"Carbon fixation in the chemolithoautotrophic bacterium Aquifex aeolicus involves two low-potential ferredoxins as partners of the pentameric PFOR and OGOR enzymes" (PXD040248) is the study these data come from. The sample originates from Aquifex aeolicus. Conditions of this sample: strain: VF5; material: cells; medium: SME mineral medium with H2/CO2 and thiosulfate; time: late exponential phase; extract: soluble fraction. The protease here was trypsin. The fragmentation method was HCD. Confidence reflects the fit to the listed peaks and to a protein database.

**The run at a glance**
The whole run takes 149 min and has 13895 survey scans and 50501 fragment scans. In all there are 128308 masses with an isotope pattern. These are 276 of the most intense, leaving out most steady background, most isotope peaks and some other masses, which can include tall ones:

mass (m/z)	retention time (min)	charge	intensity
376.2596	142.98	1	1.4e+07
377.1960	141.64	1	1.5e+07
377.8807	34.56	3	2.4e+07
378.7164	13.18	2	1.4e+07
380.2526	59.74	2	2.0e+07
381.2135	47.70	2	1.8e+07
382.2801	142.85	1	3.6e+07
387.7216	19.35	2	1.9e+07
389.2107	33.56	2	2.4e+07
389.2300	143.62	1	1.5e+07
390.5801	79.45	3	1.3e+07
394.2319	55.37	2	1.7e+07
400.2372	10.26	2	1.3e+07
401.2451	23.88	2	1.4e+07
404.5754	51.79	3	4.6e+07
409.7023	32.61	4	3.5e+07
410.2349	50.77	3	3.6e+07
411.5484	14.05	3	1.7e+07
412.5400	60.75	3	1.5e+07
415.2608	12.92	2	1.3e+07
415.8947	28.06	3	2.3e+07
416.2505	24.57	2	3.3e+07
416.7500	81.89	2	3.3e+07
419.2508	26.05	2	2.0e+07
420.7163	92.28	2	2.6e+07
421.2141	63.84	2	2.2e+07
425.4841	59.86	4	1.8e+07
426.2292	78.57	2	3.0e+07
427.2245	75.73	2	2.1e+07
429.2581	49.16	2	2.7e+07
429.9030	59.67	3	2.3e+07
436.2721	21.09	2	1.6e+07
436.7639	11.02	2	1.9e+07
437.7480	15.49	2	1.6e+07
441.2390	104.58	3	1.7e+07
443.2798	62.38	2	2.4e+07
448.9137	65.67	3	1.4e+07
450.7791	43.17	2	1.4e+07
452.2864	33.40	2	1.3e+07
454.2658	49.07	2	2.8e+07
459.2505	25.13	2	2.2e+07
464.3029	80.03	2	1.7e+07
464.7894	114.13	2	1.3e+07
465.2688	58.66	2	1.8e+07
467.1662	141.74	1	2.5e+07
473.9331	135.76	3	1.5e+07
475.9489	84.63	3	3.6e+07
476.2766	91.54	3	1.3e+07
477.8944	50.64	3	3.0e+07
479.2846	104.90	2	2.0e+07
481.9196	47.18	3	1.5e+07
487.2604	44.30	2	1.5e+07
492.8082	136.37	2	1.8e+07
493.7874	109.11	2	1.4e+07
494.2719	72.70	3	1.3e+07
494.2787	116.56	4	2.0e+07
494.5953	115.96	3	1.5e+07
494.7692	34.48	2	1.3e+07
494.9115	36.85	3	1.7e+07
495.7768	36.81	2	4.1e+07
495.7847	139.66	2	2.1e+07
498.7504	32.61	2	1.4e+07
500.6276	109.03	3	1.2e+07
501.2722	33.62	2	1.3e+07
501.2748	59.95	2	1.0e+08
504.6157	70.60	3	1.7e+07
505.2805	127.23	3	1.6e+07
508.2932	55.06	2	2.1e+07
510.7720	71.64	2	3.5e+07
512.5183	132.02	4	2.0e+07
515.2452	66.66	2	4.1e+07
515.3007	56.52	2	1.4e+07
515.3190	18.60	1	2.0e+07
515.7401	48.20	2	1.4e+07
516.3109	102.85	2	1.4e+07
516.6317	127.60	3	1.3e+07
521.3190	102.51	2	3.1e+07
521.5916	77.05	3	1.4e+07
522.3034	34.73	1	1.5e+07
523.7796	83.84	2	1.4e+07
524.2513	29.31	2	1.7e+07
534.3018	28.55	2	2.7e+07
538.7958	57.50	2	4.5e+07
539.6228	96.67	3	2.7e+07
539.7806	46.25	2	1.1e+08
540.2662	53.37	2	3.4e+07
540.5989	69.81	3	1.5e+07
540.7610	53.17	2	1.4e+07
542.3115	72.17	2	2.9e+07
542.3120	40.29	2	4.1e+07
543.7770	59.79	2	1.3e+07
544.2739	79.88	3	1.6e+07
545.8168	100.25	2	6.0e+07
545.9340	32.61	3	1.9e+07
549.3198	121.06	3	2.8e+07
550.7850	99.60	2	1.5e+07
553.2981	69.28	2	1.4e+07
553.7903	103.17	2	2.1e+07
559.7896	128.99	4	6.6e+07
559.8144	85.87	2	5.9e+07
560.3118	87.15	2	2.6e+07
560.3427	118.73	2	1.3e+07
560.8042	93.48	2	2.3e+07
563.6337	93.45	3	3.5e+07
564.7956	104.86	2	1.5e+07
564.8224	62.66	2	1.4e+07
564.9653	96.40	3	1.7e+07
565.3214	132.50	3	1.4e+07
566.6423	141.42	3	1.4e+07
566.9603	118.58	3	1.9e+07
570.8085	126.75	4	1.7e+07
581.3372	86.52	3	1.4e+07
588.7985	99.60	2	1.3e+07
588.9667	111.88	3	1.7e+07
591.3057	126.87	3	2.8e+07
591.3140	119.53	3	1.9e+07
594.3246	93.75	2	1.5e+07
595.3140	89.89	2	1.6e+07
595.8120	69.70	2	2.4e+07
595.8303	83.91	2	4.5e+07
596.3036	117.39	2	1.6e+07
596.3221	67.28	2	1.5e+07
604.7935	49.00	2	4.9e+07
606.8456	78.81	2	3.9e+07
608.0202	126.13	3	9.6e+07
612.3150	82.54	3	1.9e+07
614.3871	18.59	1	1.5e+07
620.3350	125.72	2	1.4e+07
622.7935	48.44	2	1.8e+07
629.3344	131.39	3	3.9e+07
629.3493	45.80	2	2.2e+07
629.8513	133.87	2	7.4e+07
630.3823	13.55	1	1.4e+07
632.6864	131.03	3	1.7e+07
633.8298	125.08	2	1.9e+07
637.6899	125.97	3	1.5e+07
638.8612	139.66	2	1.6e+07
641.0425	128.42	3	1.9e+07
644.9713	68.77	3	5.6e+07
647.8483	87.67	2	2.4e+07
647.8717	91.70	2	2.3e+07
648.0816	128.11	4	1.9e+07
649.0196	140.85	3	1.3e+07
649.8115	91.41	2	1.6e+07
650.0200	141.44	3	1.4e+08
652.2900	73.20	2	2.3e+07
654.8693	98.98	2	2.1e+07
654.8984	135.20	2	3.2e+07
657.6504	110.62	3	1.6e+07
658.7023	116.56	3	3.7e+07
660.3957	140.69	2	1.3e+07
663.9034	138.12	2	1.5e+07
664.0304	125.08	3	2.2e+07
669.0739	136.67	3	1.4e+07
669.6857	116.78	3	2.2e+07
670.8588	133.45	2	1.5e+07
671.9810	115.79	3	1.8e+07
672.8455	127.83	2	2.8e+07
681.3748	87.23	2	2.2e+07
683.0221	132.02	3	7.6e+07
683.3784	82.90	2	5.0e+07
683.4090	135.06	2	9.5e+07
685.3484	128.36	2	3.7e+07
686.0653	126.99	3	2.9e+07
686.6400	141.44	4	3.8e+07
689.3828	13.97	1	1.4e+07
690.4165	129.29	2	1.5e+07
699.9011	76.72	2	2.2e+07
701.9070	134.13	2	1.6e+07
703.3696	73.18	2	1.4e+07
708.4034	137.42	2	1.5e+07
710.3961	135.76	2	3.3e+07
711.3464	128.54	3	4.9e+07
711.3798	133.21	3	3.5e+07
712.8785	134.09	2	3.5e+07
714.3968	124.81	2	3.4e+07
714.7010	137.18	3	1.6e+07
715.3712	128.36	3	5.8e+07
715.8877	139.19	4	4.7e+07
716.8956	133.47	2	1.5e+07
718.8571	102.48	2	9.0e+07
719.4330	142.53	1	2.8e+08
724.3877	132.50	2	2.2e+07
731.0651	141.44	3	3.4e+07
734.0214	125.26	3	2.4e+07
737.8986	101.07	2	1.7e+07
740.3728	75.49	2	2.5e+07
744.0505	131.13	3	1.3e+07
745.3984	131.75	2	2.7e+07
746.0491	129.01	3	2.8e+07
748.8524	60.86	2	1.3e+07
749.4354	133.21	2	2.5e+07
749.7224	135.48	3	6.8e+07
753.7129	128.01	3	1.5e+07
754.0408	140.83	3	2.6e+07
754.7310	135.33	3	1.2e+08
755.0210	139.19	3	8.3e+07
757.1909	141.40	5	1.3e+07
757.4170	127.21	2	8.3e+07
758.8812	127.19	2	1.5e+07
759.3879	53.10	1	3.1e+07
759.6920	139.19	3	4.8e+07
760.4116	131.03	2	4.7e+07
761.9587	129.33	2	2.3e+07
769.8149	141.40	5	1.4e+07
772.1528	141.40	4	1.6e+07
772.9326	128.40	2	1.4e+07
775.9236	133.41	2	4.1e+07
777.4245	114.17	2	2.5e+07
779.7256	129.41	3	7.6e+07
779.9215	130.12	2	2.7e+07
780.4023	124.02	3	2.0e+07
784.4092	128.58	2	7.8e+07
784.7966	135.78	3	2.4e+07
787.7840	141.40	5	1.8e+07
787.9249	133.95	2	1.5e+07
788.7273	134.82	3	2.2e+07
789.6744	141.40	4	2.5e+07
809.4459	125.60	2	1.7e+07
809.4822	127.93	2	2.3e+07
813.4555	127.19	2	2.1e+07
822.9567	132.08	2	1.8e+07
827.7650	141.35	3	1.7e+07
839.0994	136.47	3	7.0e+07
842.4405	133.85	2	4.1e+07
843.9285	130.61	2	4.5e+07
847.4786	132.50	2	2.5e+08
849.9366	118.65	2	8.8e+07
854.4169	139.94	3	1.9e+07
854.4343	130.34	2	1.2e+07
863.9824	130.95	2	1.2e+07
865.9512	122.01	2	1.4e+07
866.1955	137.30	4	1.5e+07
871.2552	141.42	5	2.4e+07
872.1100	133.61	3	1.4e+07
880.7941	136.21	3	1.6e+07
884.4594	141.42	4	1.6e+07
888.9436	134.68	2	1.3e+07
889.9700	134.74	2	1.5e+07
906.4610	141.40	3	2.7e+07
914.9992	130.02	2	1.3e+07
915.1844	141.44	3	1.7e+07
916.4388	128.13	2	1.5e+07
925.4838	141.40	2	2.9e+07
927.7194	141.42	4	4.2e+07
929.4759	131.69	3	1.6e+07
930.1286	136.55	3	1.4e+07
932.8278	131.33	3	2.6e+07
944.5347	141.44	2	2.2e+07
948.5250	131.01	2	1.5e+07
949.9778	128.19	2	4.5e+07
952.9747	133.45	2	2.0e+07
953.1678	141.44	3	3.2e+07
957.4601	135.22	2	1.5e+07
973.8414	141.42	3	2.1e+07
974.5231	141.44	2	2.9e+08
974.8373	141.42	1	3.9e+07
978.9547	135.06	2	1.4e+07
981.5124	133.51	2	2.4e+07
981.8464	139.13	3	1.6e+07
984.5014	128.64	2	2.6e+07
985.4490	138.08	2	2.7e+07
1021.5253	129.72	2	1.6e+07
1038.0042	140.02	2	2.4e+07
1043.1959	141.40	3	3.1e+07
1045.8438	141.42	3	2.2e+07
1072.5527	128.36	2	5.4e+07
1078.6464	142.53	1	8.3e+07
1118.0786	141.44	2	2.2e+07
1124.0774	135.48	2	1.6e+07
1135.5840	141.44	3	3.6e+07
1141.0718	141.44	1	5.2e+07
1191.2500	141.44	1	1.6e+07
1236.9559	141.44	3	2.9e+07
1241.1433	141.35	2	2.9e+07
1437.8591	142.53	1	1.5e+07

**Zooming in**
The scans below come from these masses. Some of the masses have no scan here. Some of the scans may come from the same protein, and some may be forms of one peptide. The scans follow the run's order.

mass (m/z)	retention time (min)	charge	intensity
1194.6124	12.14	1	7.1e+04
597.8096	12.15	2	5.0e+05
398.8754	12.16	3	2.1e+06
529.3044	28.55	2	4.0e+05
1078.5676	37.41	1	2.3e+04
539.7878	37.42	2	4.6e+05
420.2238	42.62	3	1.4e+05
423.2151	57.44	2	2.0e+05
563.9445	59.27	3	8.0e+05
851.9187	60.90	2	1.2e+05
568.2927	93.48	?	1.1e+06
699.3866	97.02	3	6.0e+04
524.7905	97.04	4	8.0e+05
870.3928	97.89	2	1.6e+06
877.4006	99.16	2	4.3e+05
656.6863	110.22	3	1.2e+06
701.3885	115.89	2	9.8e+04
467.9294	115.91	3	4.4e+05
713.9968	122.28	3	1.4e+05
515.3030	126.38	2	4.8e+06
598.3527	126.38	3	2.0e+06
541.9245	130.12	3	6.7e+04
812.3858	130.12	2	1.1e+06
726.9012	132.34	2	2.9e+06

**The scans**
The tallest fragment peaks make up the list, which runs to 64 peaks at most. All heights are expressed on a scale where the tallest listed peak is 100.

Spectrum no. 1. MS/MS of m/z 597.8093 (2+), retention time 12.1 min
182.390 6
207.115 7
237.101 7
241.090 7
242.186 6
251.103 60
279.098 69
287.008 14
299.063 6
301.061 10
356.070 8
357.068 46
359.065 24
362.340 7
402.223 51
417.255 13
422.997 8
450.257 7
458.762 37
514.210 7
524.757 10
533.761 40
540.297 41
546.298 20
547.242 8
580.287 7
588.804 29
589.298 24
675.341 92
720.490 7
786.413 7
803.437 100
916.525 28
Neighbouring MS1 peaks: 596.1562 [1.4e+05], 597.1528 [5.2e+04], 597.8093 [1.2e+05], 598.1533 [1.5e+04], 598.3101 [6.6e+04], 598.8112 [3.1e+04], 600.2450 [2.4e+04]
What it could be:
- DYIKEENRK, high
Protein: Gamma-glutamyl phosphate reductase (proA, O67166)
Marked peaks: {"242.19": "int(IK)", "251.10": "a_2", "279.10": "b_2", "402.22": "y_6++", "417.26": "y_3", "450.26": "y_7-NH3++", "458.76": "y_7++", "524.76": "b_8++", "540.30": "y_8++", "546.30": "y_4", "588.80": "p-H2O++", "589.30": "p-NH3++", "675.34": "y_5", "786.41": "y_6-NH3", "803.44": "y_6", "916.53": "y_7"}

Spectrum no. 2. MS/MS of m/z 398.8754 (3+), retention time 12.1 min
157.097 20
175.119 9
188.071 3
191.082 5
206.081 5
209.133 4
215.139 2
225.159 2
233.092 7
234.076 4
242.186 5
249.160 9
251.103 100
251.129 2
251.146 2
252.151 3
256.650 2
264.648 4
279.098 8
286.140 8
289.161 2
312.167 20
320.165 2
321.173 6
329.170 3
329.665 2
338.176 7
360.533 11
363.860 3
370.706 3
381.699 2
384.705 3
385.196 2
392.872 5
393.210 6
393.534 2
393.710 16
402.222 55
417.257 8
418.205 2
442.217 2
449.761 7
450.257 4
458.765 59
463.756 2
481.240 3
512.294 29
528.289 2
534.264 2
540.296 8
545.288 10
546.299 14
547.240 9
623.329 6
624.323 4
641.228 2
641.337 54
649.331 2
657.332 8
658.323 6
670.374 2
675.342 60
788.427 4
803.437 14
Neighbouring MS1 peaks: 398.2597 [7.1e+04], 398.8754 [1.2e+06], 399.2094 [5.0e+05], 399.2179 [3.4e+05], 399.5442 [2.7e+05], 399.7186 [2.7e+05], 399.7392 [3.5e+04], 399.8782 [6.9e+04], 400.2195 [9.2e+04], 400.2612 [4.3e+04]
The same neutral mass as scan 1, in a different charge state and at about the same time. Shared peaks include that scan's b_2, y_3, y_4, y_5, y_6, y_6++, y_7++ and y_8++.
What it could be:
- DYIKEENRK, high
Protein: Gamma-glutamyl phosphate reductase (proA, O67166)
Marked peaks: {"209.13": "y_3++", "242.19": "int(IK)", "251.10": "a_2", "264.65": "y_4-H2O++", "279.10": "b_2", "329.17": "y_5-H2O++", "329.67": "y_5-NH3++", "338.18": "y_5++", "360.53": "y_8+++", "392.87": "p-H2O+++", "393.21": "p-H2O+++ isotope", "393.71": "y_6-NH3++", "402.22": "y_6++", "417.26": "y_3", "449.76": "y_7-H2O++", "458.77": "y_7++", "528.29": "y_4-H2O", "540.30": "y_8++", "546.30": "y_4", "657.33": "y_5-H2O", "675.34": "y_5", "803.44": "y_6"}

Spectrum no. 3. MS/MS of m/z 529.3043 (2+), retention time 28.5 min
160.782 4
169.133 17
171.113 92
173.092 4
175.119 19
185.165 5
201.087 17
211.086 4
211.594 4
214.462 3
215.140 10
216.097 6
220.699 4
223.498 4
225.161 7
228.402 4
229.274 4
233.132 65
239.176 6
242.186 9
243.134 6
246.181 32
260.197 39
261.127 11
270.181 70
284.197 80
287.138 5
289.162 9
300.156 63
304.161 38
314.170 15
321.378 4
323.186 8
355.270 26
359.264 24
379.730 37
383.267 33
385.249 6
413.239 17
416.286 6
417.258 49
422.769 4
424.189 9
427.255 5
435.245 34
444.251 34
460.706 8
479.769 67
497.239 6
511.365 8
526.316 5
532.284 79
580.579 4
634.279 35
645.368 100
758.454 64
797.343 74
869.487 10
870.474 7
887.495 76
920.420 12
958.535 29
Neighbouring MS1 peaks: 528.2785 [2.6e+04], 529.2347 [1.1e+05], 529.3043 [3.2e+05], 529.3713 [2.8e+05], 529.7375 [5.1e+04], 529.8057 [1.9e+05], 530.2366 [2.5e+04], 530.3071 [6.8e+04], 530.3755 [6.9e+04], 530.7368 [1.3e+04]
What it could be:
- VAELIDKNR, high
Protein: Gamma-glutamyl phosphate reductase (proA, O67166)
Marked peaks: {"171.11": "b_2", "173.09": "int(AE-CO)", "175.12": "y_1", "201.09": "int(AE)", "215.14": "int(EL-CO)", "243.13": "int(EL)", "289.16": "y_2", "300.16": "b_3", "314.17": "int(AEL)", "323.19": "y_5++", "379.73": "y_6++", "413.24": "b_4", "417.26": "y_3", "427.26": "int(AELI)", "435.25": "y_7-H2O++", "444.25": "y_7++", "479.77": "y_8++", "532.28": "y_4", "645.37": "y_5", "758.45": "y_6", "869.49": "y_7-H2O", "870.47": "y_7-NH3", "887.50": "y_7", "958.54": "y_8"}

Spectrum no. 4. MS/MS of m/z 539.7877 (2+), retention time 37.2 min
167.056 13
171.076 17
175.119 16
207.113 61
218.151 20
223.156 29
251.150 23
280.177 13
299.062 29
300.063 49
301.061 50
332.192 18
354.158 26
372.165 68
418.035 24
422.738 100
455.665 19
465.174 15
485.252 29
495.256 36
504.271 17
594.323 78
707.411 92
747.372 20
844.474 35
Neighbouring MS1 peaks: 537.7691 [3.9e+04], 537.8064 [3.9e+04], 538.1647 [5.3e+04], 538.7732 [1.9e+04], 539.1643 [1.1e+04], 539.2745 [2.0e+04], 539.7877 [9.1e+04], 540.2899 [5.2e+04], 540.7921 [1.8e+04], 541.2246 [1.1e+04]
What it could be:
- AYHIVYNAK, high
Protein: Gamma-glutamyl phosphate reductase (proA, O67166)
Marked peaks: {"207.11": "a_2", "218.15": "y_2", "223.16": "int(HI-CO)", "251.15": "int(HI)", "332.19": "y_3", "354.16": "b_3-H2O", "372.17": "b_3", "422.74": "y_7++", "485.25": "b_4", "495.26": "y_4", "504.27": "y_8++", "594.32": "y_5", "707.41": "y_6", "747.37": "b_6", "844.47": "y_7"}

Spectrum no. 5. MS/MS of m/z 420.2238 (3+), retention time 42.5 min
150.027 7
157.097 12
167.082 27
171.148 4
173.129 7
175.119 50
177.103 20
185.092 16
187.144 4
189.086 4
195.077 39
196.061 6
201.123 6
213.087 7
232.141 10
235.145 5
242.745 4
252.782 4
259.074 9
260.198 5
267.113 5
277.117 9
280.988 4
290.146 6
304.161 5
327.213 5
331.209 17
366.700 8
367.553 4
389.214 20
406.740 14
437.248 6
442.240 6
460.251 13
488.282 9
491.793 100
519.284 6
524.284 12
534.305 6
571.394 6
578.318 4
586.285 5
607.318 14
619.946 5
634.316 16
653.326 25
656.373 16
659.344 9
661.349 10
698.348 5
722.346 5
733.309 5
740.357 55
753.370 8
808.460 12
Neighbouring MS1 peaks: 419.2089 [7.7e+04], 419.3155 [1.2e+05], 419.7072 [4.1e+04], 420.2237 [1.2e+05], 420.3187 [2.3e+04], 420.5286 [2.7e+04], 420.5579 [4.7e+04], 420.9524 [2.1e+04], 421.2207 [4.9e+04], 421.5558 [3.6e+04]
What it could be:
- EM(+15.99)GLRPAVVDR, high
Protein: Gamma-glutamyl phosphate reductase (proA, O67166)
Marked peaks: {"175.12": "y_1", "213.09": "b_2-CH4SO", "259.07": "b_2-H2O", "290.15": "y_2", "327.21": "int(GLR)", "389.21": "y_3", "406.74": "y_7++", "488.28": "y_4", "491.79": "y_9++", "656.37": "y_6", "753.37": "b_7-H2O"}

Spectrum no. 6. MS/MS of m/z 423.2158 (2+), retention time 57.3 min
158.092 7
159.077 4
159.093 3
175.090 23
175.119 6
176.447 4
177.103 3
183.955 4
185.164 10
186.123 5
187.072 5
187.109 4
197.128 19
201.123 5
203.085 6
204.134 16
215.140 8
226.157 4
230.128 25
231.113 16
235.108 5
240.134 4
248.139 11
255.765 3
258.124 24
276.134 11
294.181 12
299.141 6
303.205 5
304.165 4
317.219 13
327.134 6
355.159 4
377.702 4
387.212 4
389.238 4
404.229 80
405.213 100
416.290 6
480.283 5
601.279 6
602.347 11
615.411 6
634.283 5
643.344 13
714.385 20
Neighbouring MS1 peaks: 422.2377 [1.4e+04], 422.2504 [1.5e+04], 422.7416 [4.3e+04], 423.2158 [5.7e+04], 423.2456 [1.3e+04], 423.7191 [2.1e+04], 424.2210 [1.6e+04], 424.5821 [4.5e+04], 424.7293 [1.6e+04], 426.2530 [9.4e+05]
What it could be:
- MAYYLGK, fairly high
Protein: Gamma-glutamyl phosphate reductase (proA, O67166)
Marked peaks: {"175.09": "a_2", "186.12": "y_2-H2O", "187.11": "y_2-NH3", "203.09": "b_2", "204.13": "y_2", "317.22": "y_3", "480.28": "y_4", "643.34": "y_5", "714.39": "y_6"}

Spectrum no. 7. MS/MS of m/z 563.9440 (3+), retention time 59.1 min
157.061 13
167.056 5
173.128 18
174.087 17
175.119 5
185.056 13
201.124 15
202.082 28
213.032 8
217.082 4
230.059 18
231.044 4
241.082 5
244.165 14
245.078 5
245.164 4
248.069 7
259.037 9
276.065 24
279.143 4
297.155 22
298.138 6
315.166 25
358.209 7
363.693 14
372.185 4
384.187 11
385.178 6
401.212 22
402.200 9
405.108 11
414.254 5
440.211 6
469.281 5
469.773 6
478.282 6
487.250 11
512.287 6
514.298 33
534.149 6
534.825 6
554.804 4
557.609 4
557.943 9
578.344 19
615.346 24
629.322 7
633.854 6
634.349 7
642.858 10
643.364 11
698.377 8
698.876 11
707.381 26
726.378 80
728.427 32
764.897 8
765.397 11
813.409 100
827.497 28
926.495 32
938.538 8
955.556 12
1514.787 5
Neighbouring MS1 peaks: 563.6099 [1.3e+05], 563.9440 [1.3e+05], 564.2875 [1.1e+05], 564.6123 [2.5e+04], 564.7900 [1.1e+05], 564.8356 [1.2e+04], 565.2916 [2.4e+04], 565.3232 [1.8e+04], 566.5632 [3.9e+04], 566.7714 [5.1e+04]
What it could be:
- C(+57.02)DEESLQVIKENPK isolated at M+1, high
Protein: Gamma-glutamyl phosphate reductase (proA, O67166)
Marked peaks: {"244.17": "y_2", "248.07": "a_2", "276.07": "b_2", "358.21": "y_3", "372.19": "int(KEN)", "405.11": "b_3", "414.25": "y_7++", "469.28": "y_8-H2O++", "469.77": "y_8-NH3++", "478.28": "y_8++", "487.25": "y_4", "534.15": "b_4", "534.83": "y_9++", "557.61": "p-H2O+++", "557.94": "p-H2O+++ isotope", "578.34": "y_10++", "615.35": "y_5", "633.85": "y_11-H2O++", "634.35": "y_11-NH3++", "642.86": "y_11++", "643.36": "y_11++ isotope", "698.38": "y_12-H2O++", "698.88": "y_12-NH3++", "707.38": "y_12++", "728.43": "y_6", "764.90": "y_13++", "765.40": "y_13++ isotope", "827.50": "y_7", "938.54": "y_8-NH3", "955.56": "y_8"}

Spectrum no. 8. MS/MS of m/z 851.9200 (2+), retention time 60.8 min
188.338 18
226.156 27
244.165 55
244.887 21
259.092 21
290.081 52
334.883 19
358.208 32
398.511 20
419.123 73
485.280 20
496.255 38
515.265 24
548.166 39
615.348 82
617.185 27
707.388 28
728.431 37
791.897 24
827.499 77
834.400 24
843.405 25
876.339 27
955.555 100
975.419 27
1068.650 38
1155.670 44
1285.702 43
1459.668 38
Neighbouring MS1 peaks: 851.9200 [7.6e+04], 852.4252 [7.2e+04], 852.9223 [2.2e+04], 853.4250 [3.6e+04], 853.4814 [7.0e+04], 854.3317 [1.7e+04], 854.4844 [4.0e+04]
What it could be: none found

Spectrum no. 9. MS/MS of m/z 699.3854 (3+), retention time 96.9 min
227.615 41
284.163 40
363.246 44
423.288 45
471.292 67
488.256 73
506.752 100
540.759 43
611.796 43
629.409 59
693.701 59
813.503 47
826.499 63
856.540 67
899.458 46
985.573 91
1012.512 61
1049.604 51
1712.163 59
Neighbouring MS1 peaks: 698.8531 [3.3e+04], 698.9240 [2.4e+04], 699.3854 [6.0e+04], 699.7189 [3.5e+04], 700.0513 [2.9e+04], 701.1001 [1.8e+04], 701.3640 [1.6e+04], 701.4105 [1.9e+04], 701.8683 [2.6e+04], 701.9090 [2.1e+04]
What it could be:
- VQRPSVC(+57.02)NAVENLVINRK, low
Protein: Gamma-glutamyl phosphate reductase (proA, O67166), if the peptide is right
Marked peaks: {"506.75": "b_9++", "611.80": "b_11-H2O++", "629.41": "y_5", "693.70": "p-NH3+++", "856.54": "y_7", "985.57": "y_8", "1012.51": "b_9"}

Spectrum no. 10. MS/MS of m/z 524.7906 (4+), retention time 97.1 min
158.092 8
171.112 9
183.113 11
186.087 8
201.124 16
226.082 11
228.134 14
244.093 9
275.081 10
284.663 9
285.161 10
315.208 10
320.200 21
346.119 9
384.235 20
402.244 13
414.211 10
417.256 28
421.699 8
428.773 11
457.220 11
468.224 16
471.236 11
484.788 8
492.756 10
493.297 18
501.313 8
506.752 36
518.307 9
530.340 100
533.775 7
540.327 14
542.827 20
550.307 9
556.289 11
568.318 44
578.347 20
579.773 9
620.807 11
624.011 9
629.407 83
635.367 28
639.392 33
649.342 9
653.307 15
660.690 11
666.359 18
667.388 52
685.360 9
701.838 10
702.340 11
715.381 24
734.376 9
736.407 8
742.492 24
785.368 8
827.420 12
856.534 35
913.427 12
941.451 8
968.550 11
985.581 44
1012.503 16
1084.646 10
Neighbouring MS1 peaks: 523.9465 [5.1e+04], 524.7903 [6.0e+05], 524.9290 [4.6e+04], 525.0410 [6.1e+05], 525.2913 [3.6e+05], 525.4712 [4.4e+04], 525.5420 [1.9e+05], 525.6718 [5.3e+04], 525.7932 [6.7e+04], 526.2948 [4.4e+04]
What it could be:
- VQRPSVC(+57.02)NAVENLVINRK, high
Protein: Gamma-glutamyl phosphate reductase (proA, O67166)
Marked peaks: {"158.09": "int(NA-CO)", "171.11": "int(AV)", "186.09": "int(NA)", "226.08": "int(EN-H2O)", "228.13": "b_2", "244.09": "int(EN)", "275.08": "int(C(+57.02)N)", "284.66": "b_5++", "315.21": "y_5++", "346.12": "int(C(+57.02)NA)", "384.24": "b_3", "414.21": "b_7++", "417.26": "y_3", "428.77": "y_7++", "471.24": "b_8++", "493.30": "y_8++", "506.75": "b_9++", "530.34": "y_4", "540.33": "a_5", "542.83": "y_9++", "550.31": "b_5-H2O", "556.29": "b_10++", "568.32": "b_5", "578.35": "y_10++", "620.81": "b_11++", "629.41": "y_5", "635.37": "y_11++", "639.39": "a_6", "666.36": "y_17+++", "667.39": "b_6", "715.38": "y_12++", "734.38": "b_13++", "742.49": "y_6", "827.42": "b_7", "856.53": "y_7", "941.45": "b_8", "968.55": "y_8-NH3", "985.58": "y_8", "1012.50": "b_9", "1084.65": "y_9"}

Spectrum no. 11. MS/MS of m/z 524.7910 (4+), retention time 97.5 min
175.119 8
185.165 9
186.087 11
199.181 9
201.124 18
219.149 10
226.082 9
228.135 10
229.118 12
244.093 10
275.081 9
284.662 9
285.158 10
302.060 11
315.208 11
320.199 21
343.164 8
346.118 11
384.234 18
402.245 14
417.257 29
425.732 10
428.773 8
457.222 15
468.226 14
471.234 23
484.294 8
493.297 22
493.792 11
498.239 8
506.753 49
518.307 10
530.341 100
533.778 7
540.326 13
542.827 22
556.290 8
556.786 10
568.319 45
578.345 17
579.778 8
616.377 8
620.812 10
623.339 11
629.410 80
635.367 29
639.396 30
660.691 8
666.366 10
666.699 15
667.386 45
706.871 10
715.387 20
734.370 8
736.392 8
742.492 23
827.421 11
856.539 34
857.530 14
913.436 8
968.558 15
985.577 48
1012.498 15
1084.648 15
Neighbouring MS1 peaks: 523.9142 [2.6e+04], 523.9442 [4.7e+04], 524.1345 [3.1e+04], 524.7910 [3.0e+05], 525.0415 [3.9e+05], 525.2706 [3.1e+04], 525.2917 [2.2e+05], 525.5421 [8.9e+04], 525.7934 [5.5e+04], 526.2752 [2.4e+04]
Same precursor as scan 10 and at about the same time. Recurring here: scan 10's y_8, y_8++, y_9, y_9++, y_10++, y_11++, y_12++ and y_17+++.
What it could be:
- VQRPSVC(+57.02)NAVENLVINRK, high
Protein: Gamma-glutamyl phosphate reductase (proA, O67166)
Marked peaks: {"186.09": "int(NA)", "201.12": "int(VE-CO)", "226.08": "int(EN-H2O)", "228.14": "b_2", "229.12": "int(VE)", "244.09": "int(EN)", "275.08": "int(C(+57.02)N)", "284.66": "b_5++", "315.21": "y_5++", "343.16": "int(VEN)", "346.12": "int(C(+57.02)NA)", "384.23": "b_3", "417.26": "y_3", "428.77": "y_7++", "471.23": "b_8++", "484.29": "y_8-H2O++", "493.30": "y_8++", "498.24": "b_9-NH3++", "506.75": "b_9++", "530.34": "y_4", "540.33": "a_5", "542.83": "y_9++", "556.29": "b_10++", "556.79": "b_10++ isotope", "568.32": "b_5", "578.35": "y_10++", "620.81": "b_11++", "629.41": "y_5", "635.37": "y_11++", "639.40": "a_6", "666.37": "y_17+++", "666.70": "y_17+++ isotope", "667.39": "b_6", "706.87": "y_12-NH3++", "715.39": "y_12++", "734.37": "b_13++", "742.49": "y_6", "827.42": "b_7", "856.54": "y_7", "968.56": "y_8-NH3", "985.58": "y_8", "1012.50": "b_9", "1084.65": "y_9"}

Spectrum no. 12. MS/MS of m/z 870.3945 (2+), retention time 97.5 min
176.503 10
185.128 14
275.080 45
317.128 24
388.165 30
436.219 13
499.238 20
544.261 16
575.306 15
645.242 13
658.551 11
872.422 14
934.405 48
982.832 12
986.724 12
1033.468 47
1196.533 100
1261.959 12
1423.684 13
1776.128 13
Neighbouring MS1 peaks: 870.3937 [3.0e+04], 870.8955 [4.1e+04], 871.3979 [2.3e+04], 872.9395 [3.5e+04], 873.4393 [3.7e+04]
What it could be:
- GVC(+57.02)NIYVDDEADLEK, fairly high
Protein: Gamma-glutamyl phosphate reductase (proA, O67166)
Marked peaks: {"275.08": "int(C(+57.02)N)", "317.13": "b_3", "388.17": "int(C(+57.02)NI)", "544.26": "b_5", "575.31": "y_5", "934.41": "y_8", "1033.47": "y_9", "1196.53": "y_10", "1423.68": "y_12"}

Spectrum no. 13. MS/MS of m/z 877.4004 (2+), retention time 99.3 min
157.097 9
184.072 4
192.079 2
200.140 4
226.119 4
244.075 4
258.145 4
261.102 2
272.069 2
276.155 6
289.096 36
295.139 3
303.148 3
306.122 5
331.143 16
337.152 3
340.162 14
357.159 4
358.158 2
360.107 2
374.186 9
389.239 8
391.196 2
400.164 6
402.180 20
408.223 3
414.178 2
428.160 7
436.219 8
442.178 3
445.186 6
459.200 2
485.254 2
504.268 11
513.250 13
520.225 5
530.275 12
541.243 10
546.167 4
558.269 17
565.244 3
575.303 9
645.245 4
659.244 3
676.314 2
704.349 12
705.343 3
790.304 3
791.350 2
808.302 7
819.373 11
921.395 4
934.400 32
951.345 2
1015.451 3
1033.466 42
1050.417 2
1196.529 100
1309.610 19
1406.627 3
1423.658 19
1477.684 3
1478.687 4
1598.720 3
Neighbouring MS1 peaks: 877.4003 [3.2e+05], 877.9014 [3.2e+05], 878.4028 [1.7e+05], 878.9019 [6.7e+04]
Against scan 12, this peptide measures about 14.01 Da heavier. The peaks in common include scan 12's y_5, y_8, y_9, y_10 and y_12. Shifted by that mass: that scan's b_3 to 331.14, b_5 to 558.27.
What it could be:
- GVC(+71.04)NIYVDDEADLEK, fairly high
Protein: Gamma-glutamyl phosphate reductase (proA, O67166)
Marked peaks: {"157.10": "b_2", "258.15": "y_2-H2O", "261.10": "int(C(+71.04)N-CO)", "276.16": "y_2", "289.10": "int(C(+71.04)N)", "303.15": "a_3", "331.14": "b_3", "358.16": "int(DLE)", "389.24": "y_3", "391.20": "int(NIY)", "402.18": "int(C(+71.04)NI)", "428.16": "b_4-NH3", "445.19": "b_4", "504.27": "y_4", "530.28": "a_5", "541.24": "b_5-NH3", "558.27": "b_5", "565.24": "int(C(+71.04)NIY)", "575.30": "y_5", "704.35": "y_6", "819.37": "y_7", "934.40": "y_8", "1015.45": "y_9-H2O", "1033.47": "y_9", "1196.53": "y_10", "1309.61": "y_11", "1406.63": "y_12-NH3", "1423.66": "y_12"}

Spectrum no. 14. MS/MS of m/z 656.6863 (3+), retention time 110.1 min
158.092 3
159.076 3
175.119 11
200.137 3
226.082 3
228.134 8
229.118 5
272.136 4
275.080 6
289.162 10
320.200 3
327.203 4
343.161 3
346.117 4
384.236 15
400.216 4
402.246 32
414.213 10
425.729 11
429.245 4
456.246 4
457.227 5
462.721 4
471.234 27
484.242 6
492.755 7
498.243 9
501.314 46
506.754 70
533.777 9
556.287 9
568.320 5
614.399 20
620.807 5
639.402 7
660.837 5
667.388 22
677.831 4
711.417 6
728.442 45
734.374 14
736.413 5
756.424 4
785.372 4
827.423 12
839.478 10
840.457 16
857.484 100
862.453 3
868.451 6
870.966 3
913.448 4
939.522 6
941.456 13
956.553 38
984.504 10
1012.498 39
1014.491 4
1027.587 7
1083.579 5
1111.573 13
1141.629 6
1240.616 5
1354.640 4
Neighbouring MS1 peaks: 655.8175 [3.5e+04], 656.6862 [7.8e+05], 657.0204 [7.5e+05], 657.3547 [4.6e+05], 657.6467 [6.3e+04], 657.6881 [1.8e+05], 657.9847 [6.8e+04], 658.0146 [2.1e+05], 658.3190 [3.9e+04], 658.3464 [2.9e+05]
Relative to scan 10, this peptide measures about 128.10 Da lighter. The peaks in common include scan 10's b_7++, b_8, b_8++, b_9, b_9++, b_10++, b_11++ and b_13++. Moved by the same mass: scan 10's y_3 to 289.16 (y_2 here), y_4 to 402.25 (y_3 here), y_5 to 501.31 (y_4 here), y_6 to 614.40 (y_5 here), y_7 to 728.44 (y_6 here).
What it could be:
- VQRPSVC(+57.02)NAVENLVINR, high
Protein: Gamma-glutamyl phosphate reductase (proA, O67166)
Marked peaks: {"158.09": "y_1-NH3", "175.12": "y_1", "200.14": "a_2", "228.13": "b_2", "229.12": "int(VE)", "272.14": "y_2-NH3", "275.08": "int(C(+57.02)N)", "289.16": "y_2", "327.20": "int(NLV)", "343.16": "int(VEN)", "346.12": "int(C(+57.02)NA)", "384.24": "b_3", "402.25": "y_3", "414.21": "b_7++", "429.25": "y_7++", "456.25": "int(VENL)", "462.72": "b_8-NH3++", "471.23": "b_8++", "498.24": "b_9-NH3++", "501.31": "y_4", "506.75": "b_9++", "556.29": "b_10++", "568.32": "b_5", "614.40": "y_5", "620.81": "b_11++", "667.39": "b_6", "677.83": "b_12++", "711.42": "y_6-NH3", "728.44": "y_6", "734.37": "b_13++", "827.42": "b_7", "839.48": "y_7-H2O", "857.48": "y_7", "862.45": "y_15-NH3++", "870.97": "y_15++", "939.52": "y_8-NH3", "941.46": "b_8", "956.55": "y_8", "984.50": "a_9", "1012.50": "b_9", "1027.59": "y_9", "1083.58": "a_10", "1111.57": "b_10", "1141.63": "y_10", "1240.62": "b_11"}

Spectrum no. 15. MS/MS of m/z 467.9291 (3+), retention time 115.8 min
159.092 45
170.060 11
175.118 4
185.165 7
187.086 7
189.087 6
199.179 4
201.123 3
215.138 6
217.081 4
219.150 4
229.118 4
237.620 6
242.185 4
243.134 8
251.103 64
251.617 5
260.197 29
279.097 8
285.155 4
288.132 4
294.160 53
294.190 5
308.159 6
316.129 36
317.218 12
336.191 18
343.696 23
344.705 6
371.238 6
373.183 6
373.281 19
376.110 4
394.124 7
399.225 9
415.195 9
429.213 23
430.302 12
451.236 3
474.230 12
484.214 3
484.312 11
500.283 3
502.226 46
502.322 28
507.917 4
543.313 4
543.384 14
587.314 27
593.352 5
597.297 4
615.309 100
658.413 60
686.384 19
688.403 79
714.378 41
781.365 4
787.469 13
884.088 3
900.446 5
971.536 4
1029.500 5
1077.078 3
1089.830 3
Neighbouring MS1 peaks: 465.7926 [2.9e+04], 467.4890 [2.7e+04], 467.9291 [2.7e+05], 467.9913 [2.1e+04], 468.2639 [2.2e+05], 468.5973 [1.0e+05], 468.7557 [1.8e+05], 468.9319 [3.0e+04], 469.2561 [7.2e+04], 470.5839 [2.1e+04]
What it could be:
- SEREIVWEILK, high
Protein: Gamma-glutamyl phosphate reductase (proA, O67166)
Marked peaks: {"159.09": "Imm-W", "189.09": "a_2", "215.14": "int(EI-CO)", "217.08": "b_2", "242.19": "y_2-H2O", "243.13": "int(EI)", "251.62": "b_4++", "260.20": "y_2", "288.13": "int(WE-CO)", "308.16": "b_5++", "316.13": "int(WE)", "336.19": "y_5-NH3++", "344.71": "y_5++", "373.18": "b_3", "373.28": "y_3", "415.20": "int(ERE)", "429.21": "int(WEI)", "474.23": "a_4", "484.21": "b_4-H2O", "484.31": "y_4-H2O", "502.23": "b_4", "502.32": "y_4", "587.31": "a_5", "593.35": "y_9++", "597.30": "b_5-H2O", "615.31": "b_5", "686.38": "a_6", "688.40": "y_5", "714.38": "b_6", "787.47": "y_6", "1029.50": "b_8"}
Looks chimeric with: DYDILGLK [z=2] - b_2 279.10, y_3 317.22, b_3 394.12, y_4 430.30, y_5 543.38, y_6 658.41

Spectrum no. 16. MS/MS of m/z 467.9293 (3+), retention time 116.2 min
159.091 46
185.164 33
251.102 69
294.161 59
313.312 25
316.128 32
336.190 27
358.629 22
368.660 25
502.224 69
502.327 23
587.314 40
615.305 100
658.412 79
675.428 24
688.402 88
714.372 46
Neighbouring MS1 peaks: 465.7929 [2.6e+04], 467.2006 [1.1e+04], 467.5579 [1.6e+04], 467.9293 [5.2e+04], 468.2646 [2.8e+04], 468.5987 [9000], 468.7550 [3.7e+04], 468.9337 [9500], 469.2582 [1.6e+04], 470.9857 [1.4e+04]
Same precursor as scan 15 and at about the same time. Recurring here: scan 15's b_4, b_5, b_6, y_4 and y_5.
What it could be:
- SEREIVWEILK, fairly high
Protein: Gamma-glutamyl phosphate reductase (proA, O67166)
Marked peaks: {"159.09": "Imm-W", "316.13": "int(WE)", "336.19": "y_5-NH3++", "502.22": "b_4", "502.33": "y_4", "587.31": "a_5", "615.31": "b_5", "688.40": "y_5", "714.37": "b_6"}

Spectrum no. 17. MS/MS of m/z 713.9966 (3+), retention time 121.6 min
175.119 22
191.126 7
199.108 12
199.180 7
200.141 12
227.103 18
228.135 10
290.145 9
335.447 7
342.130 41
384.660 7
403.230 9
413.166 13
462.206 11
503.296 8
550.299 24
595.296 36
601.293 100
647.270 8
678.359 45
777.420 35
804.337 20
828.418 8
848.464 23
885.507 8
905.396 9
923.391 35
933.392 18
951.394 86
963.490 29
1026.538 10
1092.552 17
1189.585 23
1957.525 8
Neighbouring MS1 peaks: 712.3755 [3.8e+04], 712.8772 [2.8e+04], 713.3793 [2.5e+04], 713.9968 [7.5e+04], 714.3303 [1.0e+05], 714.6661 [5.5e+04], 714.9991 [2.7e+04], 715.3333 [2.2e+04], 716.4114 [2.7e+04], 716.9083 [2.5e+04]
What it could be:
- EAC(+57.02)RETGFPEDAVQFIDR, high
Protein: Gamma-glutamyl phosphate reductase (proA, O67166)
Marked peaks: {"175.12": "y_1", "199.11": "int(PE-CO)", "200.14": "int(VQ-CO)", "227.10": "int(PE)", "228.14": "int(VQ)", "290.15": "y_2", "342.13": "int(PED)", "403.23": "y_3", "413.17": "int(PEDA)", "550.30": "y_4", "595.30": "y_10++", "678.36": "y_5", "777.42": "y_6", "804.34": "b_7", "848.46": "y_7", "933.39": "b_8-H2O", "951.39": "b_8", "963.49": "y_8", "1189.59": "y_10"}

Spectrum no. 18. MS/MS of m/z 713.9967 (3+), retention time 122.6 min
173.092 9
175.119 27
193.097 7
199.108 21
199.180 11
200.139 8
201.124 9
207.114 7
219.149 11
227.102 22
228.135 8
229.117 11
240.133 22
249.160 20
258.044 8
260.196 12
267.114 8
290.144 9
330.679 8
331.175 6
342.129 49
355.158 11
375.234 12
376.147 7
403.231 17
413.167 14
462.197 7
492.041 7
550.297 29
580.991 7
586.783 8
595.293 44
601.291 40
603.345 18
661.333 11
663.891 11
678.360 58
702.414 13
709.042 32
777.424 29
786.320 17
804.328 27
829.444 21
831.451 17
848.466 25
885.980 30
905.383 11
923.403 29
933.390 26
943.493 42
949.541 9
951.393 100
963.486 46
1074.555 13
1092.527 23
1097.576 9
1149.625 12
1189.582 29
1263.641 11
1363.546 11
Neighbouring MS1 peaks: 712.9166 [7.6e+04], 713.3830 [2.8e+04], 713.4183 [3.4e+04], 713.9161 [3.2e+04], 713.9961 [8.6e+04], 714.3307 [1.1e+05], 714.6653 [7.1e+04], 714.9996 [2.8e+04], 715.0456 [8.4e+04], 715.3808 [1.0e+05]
Same precursor as scan 17. The peaks in common include that scan's y_3, y_4, y_5, y_6, y_7, y_8, y_10 and y_10++.
What it could be:
- EAC(+57.02)RETGFPEDAVQFIDR, high
Protein: Gamma-glutamyl phosphate reductase (proA, O67166)
Marked peaks: {"173.09": "a_2", "175.12": "y_1", "199.11": "int(PE-CO)", "200.14": "int(VQ-CO)", "201.12": "int(ID-CO)", "227.10": "int(PE)", "228.14": "int(VQ)", "229.12": "int(ID)", "290.14": "y_2", "330.68": "y_5-H2O++", "342.13": "int(PED)", "403.23": "y_3", "413.17": "int(PEDA)", "550.30": "y_4", "586.78": "y_10-NH3++", "595.29": "y_10++", "661.33": "y_5-NH3", "678.36": "y_5", "777.42": "y_6", "786.32": "b_7-H2O", "804.33": "b_7", "848.47": "y_7", "923.40": "a_8", "933.39": "b_8-H2O", "951.39": "b_8", "963.49": "y_8", "1092.53": "y_9", "1189.58": "y_10", "1363.55": "b_12"}

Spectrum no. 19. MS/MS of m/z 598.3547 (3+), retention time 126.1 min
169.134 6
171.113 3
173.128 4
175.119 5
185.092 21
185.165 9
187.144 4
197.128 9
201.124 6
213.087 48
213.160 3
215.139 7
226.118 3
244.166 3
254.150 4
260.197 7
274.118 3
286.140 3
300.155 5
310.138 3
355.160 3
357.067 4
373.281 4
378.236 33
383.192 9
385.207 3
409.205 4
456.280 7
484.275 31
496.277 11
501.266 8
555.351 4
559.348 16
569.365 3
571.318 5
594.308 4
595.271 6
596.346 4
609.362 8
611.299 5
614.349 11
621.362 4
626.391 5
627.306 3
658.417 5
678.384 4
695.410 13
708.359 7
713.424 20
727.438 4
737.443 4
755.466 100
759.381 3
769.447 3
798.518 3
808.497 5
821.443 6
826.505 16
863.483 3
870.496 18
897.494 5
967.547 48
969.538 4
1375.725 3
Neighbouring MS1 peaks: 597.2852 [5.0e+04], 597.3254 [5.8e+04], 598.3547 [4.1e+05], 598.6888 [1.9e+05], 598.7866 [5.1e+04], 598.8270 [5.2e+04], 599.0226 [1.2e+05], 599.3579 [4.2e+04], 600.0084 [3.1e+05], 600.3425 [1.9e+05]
What it could be:
- VLKDVASLPDPVGEIIK, high
Protein: Gamma-glutamyl phosphate reductase (proA, O67166)
Marked peaks: {"169.13": "int(PV-CO)", "171.11": "int(VA)", "173.13": "int(SL-CO)", "185.09": "int(PD-CO)", "185.17": "a_2", "187.14": "y_3++", "197.13": "int(PV)", "201.12": "int(SL)", "213.09": "int(PD)", "213.16": "b_2", "254.15": "int(PVG)", "260.20": "y_2", "286.14": "int(DVA)", "300.16": "int(GEI)", "310.14": "int(PDP)", "373.28": "y_3", "378.24": "y_7++", "383.19": "int(PVGE)", "456.28": "b_4", "484.28": "y_9++", "496.28": "int(PVGEI)", "555.35": "b_5", "559.35": "y_5", "595.27": "int(PDPVGE)", "609.36": "b_6-NH3", "626.39": "b_6", "658.42": "y_6", "695.41": "b_7-H2O", "713.42": "b_7", "755.47": "y_7", "808.50": "b_8-H2O", "826.51": "b_8", "870.50": "y_8", "967.55": "y_9"}

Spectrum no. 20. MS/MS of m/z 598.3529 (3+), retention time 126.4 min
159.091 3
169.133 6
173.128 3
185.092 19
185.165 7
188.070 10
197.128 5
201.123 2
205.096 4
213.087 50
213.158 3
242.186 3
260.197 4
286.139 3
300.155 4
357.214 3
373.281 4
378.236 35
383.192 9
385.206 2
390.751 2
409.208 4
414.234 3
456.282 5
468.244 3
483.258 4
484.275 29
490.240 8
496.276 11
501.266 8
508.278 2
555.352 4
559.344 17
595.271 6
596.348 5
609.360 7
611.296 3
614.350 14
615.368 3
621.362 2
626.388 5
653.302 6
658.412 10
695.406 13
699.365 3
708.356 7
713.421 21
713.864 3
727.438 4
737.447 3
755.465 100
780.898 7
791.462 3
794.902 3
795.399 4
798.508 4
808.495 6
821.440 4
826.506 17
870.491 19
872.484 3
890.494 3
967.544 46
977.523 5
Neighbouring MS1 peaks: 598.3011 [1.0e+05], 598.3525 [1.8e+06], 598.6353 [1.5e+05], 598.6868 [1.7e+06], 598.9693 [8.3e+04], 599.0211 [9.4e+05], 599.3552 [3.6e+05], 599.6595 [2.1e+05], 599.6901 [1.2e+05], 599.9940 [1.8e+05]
The same precursor as scan 19 and at about the same time. Recurring here: scan 19's y_3, y_5, y_6, y_7, y_7++, y_8, y_9 and y_9++.
What it could be:
- VLKDVASLPDPVGEIIK, high
Protein: Gamma-glutamyl phosphate reductase (proA, O67166)
Marked peaks: {"169.13": "int(PV-CO)", "173.13": "int(SL-CO)", "185.09": "int(PD-CO)", "185.17": "a_2", "197.13": "int(PV)", "201.12": "int(SL)", "213.09": "int(PD)", "213.16": "b_2", "242.19": "y_2-H2O", "260.20": "y_2", "286.14": "int(DVA)", "300.16": "int(GEI)", "357.21": "b_7++", "373.28": "y_3", "378.24": "y_7++", "383.19": "int(PVGE)", "409.21": "int(PDPV)", "414.23": "int(KDVA)", "456.28": "b_4", "484.28": "y_9++", "496.28": "int(PVGEI)", "555.35": "b_5", "559.34": "y_5", "595.27": "int(PDPVGE)", "609.36": "b_6-NH3", "626.39": "b_6", "658.41": "y_6", "695.41": "b_7-H2O", "713.42": "b_7", "755.47": "y_7", "798.51": "a_8", "808.50": "b_8-H2O", "826.51": "b_8", "870.49": "y_8", "967.54": "y_9"}

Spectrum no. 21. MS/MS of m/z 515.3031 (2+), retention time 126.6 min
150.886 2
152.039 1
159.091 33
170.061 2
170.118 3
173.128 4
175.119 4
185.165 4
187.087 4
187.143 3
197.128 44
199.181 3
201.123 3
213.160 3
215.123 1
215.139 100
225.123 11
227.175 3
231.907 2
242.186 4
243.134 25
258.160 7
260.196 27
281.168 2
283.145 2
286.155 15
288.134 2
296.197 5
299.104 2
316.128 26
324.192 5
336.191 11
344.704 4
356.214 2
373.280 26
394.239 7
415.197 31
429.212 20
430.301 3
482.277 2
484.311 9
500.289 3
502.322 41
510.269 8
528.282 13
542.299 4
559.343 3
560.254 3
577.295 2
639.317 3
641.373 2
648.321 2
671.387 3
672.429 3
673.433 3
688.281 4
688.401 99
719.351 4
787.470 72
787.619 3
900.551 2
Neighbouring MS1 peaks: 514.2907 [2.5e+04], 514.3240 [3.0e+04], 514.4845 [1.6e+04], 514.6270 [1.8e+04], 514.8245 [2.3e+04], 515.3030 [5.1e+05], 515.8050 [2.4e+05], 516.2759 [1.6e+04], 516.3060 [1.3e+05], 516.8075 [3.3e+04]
Against scan 15, this peptide measures about 372.17 Da lighter. The peaks in common include that scan's y_2, y_3, y_4, y_5, y_5++ and y_6. Shifted by that mass: that scan's b_5 to 243.13 (b_2 here).
What it could be:
- EIVWEILK, high
Protein: Gamma-glutamyl phosphate reductase (proA, O67166)
Marked peaks: {"159.09": "Imm-W", "185.17": "int(IV-CO)", "199.18": "int(IL-CO)", "213.16": "int(IV)", "215.14": "a_2", "225.12": "b_2-H2O", "227.18": "int(IL)", "242.19": "y_2-H2O", "243.13": "b_2", "258.16": "int(VW-CO)", "260.20": "y_2", "286.16": "int(VW)", "288.13": "int(WE-CO)", "316.13": "int(WE)", "324.19": "b_3-H2O", "336.19": "y_5-NH3++", "344.70": "y_5++", "373.28": "y_3", "394.24": "y_6++", "415.20": "int(VWE)", "429.21": "int(WEI)", "484.31": "y_4-H2O", "500.29": "a_4", "502.32": "y_4", "510.27": "b_4-H2O", "528.28": "b_4", "542.30": "int(WEIL)", "639.32": "b_5-H2O", "688.40": "y_5", "787.47": "y_6", "900.55": "y_7"}

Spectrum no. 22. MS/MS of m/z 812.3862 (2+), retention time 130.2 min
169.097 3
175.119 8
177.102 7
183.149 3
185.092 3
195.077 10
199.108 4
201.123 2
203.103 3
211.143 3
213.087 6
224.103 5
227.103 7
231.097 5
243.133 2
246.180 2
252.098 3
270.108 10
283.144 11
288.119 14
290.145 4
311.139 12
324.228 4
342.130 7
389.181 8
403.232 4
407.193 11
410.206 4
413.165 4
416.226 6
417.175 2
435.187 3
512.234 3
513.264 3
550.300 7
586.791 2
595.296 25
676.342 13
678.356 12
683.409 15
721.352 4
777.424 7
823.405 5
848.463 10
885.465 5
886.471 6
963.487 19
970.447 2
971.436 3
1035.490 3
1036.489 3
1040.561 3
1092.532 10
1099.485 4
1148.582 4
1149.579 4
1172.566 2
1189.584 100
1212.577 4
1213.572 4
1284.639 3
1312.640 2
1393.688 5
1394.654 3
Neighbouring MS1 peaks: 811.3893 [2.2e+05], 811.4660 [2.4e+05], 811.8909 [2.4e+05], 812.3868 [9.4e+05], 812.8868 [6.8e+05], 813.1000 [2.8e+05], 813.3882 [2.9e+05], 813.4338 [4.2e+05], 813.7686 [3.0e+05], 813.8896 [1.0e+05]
Against scan 17, the neutral mass is about 516.21 Da lighter. Shared peaks include scan 17's y_3, y_4, y_5, y_6, y_7, y_8, y_10 and y_10++. Shifted by that mass: scan 17's b_7 to 288.12 (b_3 here), b_8 to 435.19 (b_4 here).
What it could be:
- ETGFPEDAVQFIDR, high
Protein: Gamma-glutamyl phosphate reductase (proA, O67166)
Marked peaks: {"175.12": "y_1", "199.11": "int(PE-CO)", "203.10": "a_2", "213.09": "b_2-H2O", "227.10": "int(PE)", "231.10": "b_2", "270.11": "b_3-H2O", "288.12": "b_3", "290.15": "y_2", "342.13": "int(PED)", "403.23": "y_3", "407.19": "a_4", "413.17": "int(PEDA)", "416.23": "y_7-NH3++", "417.18": "b_4-H2O", "435.19": "b_4", "512.23": "int(PEDAV)", "550.30": "y_4", "595.30": "y_10++", "678.36": "y_5", "777.42": "y_6", "848.46": "y_7", "963.49": "y_8", "1092.53": "y_9", "1172.57": "y_10-NH3", "1189.58": "y_10"}

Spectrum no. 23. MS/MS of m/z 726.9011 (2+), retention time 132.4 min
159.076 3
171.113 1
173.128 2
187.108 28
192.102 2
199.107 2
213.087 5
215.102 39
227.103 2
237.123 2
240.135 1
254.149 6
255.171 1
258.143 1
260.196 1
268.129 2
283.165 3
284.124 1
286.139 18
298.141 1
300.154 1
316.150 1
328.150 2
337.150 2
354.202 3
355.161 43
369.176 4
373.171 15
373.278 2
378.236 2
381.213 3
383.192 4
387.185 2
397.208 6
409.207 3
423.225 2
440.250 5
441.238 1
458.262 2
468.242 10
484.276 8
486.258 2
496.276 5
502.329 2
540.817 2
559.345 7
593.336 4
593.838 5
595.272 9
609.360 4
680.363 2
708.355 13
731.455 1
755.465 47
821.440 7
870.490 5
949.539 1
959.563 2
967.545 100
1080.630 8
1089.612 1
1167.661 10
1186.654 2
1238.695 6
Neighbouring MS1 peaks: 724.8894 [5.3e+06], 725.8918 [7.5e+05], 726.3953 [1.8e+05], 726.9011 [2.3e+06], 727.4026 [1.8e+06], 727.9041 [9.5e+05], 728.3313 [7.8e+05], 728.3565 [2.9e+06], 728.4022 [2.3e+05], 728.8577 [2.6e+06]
Against scan 20, the neutral mass is about 340.25 Da lighter. Recurring here: that scan's y_2, y_3, y_5, y_7, y_7++, y_8, y_9 and y_9++. Moved by the same mass: that scan's b_5 to 215.10 (b_2 here), b_6 to 286.14 (b_3 here), b_7 to 373.17 (b_4 here), b_8 to 486.26 (b_5 here).
What it could be:
- DVASLPDPVGEIIK, high
Protein: Gamma-glutamyl phosphate reductase (proA, O67166)
Marked peaks: {"159.08": "int(AS)", "171.11": "int(VA)", "187.11": "a_2", "213.09": "int(PD)", "215.10": "b_2", "254.15": "int(PVG)", "258.14": "a_3", "260.20": "y_2", "268.13": "b_3-H2O", "286.14": "b_3", "300.15": "int(GEI)", "355.16": "b_4-H2O", "369.18": "int(DPVG)", "373.17": "b_4", "373.28": "y_3", "378.24": "y_7++", "383.19": "int(PVGE)", "409.21": "int(PDPV)", "423.23": "int(LPDP)", "458.26": "a_5", "468.24": "b_5-H2O", "484.28": "y_9++", "486.26": "b_5", "496.28": "int(PVGEI)", "540.82": "y_10++", "559.35": "y_5", "595.27": "int(PDPVGE)", "609.36": "int(PVGEII)", "755.47": "y_7", "870.49": "y_8", "949.54": "y_9-H2O", "967.55": "y_9", "1080.63": "y_10", "1167.66": "y_11", "1238.70": "y_12"}

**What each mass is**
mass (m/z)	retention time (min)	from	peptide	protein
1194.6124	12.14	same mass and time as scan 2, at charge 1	DYIKEENRK	proA
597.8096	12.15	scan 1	DYIKEENRK	proA
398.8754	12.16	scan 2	DYIKEENRK	proA
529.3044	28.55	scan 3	VAELIDKNR	proA
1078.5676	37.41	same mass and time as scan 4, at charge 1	AYHIVYNAK	proA
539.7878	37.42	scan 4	AYHIVYNAK	proA
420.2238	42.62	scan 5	EM(+15.99)GLRPAVVDR	proA
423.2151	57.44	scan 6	MAYYLGK	proA
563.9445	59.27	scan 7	C(+57.02)DEESLQVIKENPK isolated at M+1	proA
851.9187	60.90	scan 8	unassigned	-
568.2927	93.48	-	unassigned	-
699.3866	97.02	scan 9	VQRPSVC(+57.02)NAVENLVINRK (uncertain)	proA, if the peptide is right
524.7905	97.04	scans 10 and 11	VQRPSVC(+57.02)NAVENLVINRK	proA
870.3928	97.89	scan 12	GVC(+57.02)NIYVDDEADLEK	proA
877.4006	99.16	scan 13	GVC(+71.04)NIYVDDEADLEK	proA
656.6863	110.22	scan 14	VQRPSVC(+57.02)NAVENLVINR	proA
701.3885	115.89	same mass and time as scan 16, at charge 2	SEREIVWEILK	proA
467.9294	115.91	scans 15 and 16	SEREIVWEILK	proA
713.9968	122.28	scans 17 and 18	EAC(+57.02)RETGFPEDAVQFIDR	proA
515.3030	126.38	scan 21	EIVWEILK	proA
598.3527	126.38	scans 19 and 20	VLKDVASLPDPVGEIIK	proA
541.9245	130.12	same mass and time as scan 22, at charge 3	ETGFPEDAVQFIDR	proA
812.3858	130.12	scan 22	ETGFPEDAVQFIDR	proA
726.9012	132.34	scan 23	DVASLPDPVGEIIK	proA

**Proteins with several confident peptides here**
- Scans 1, 2, 3, 4, 5, 6, 7, 10, 11, 12, 13, 14, 15, 16, 17, 18, 19, 20, 21, 22 and 23: 15 peptides of Gamma-glutamyl phosphate reductase (proA, O67166). These scans cover residues 33-50, 57-67, 81-97, 163-191, 225-266, 275-281 and 288-301 of its 435 residues. Scan 9 may belong here too.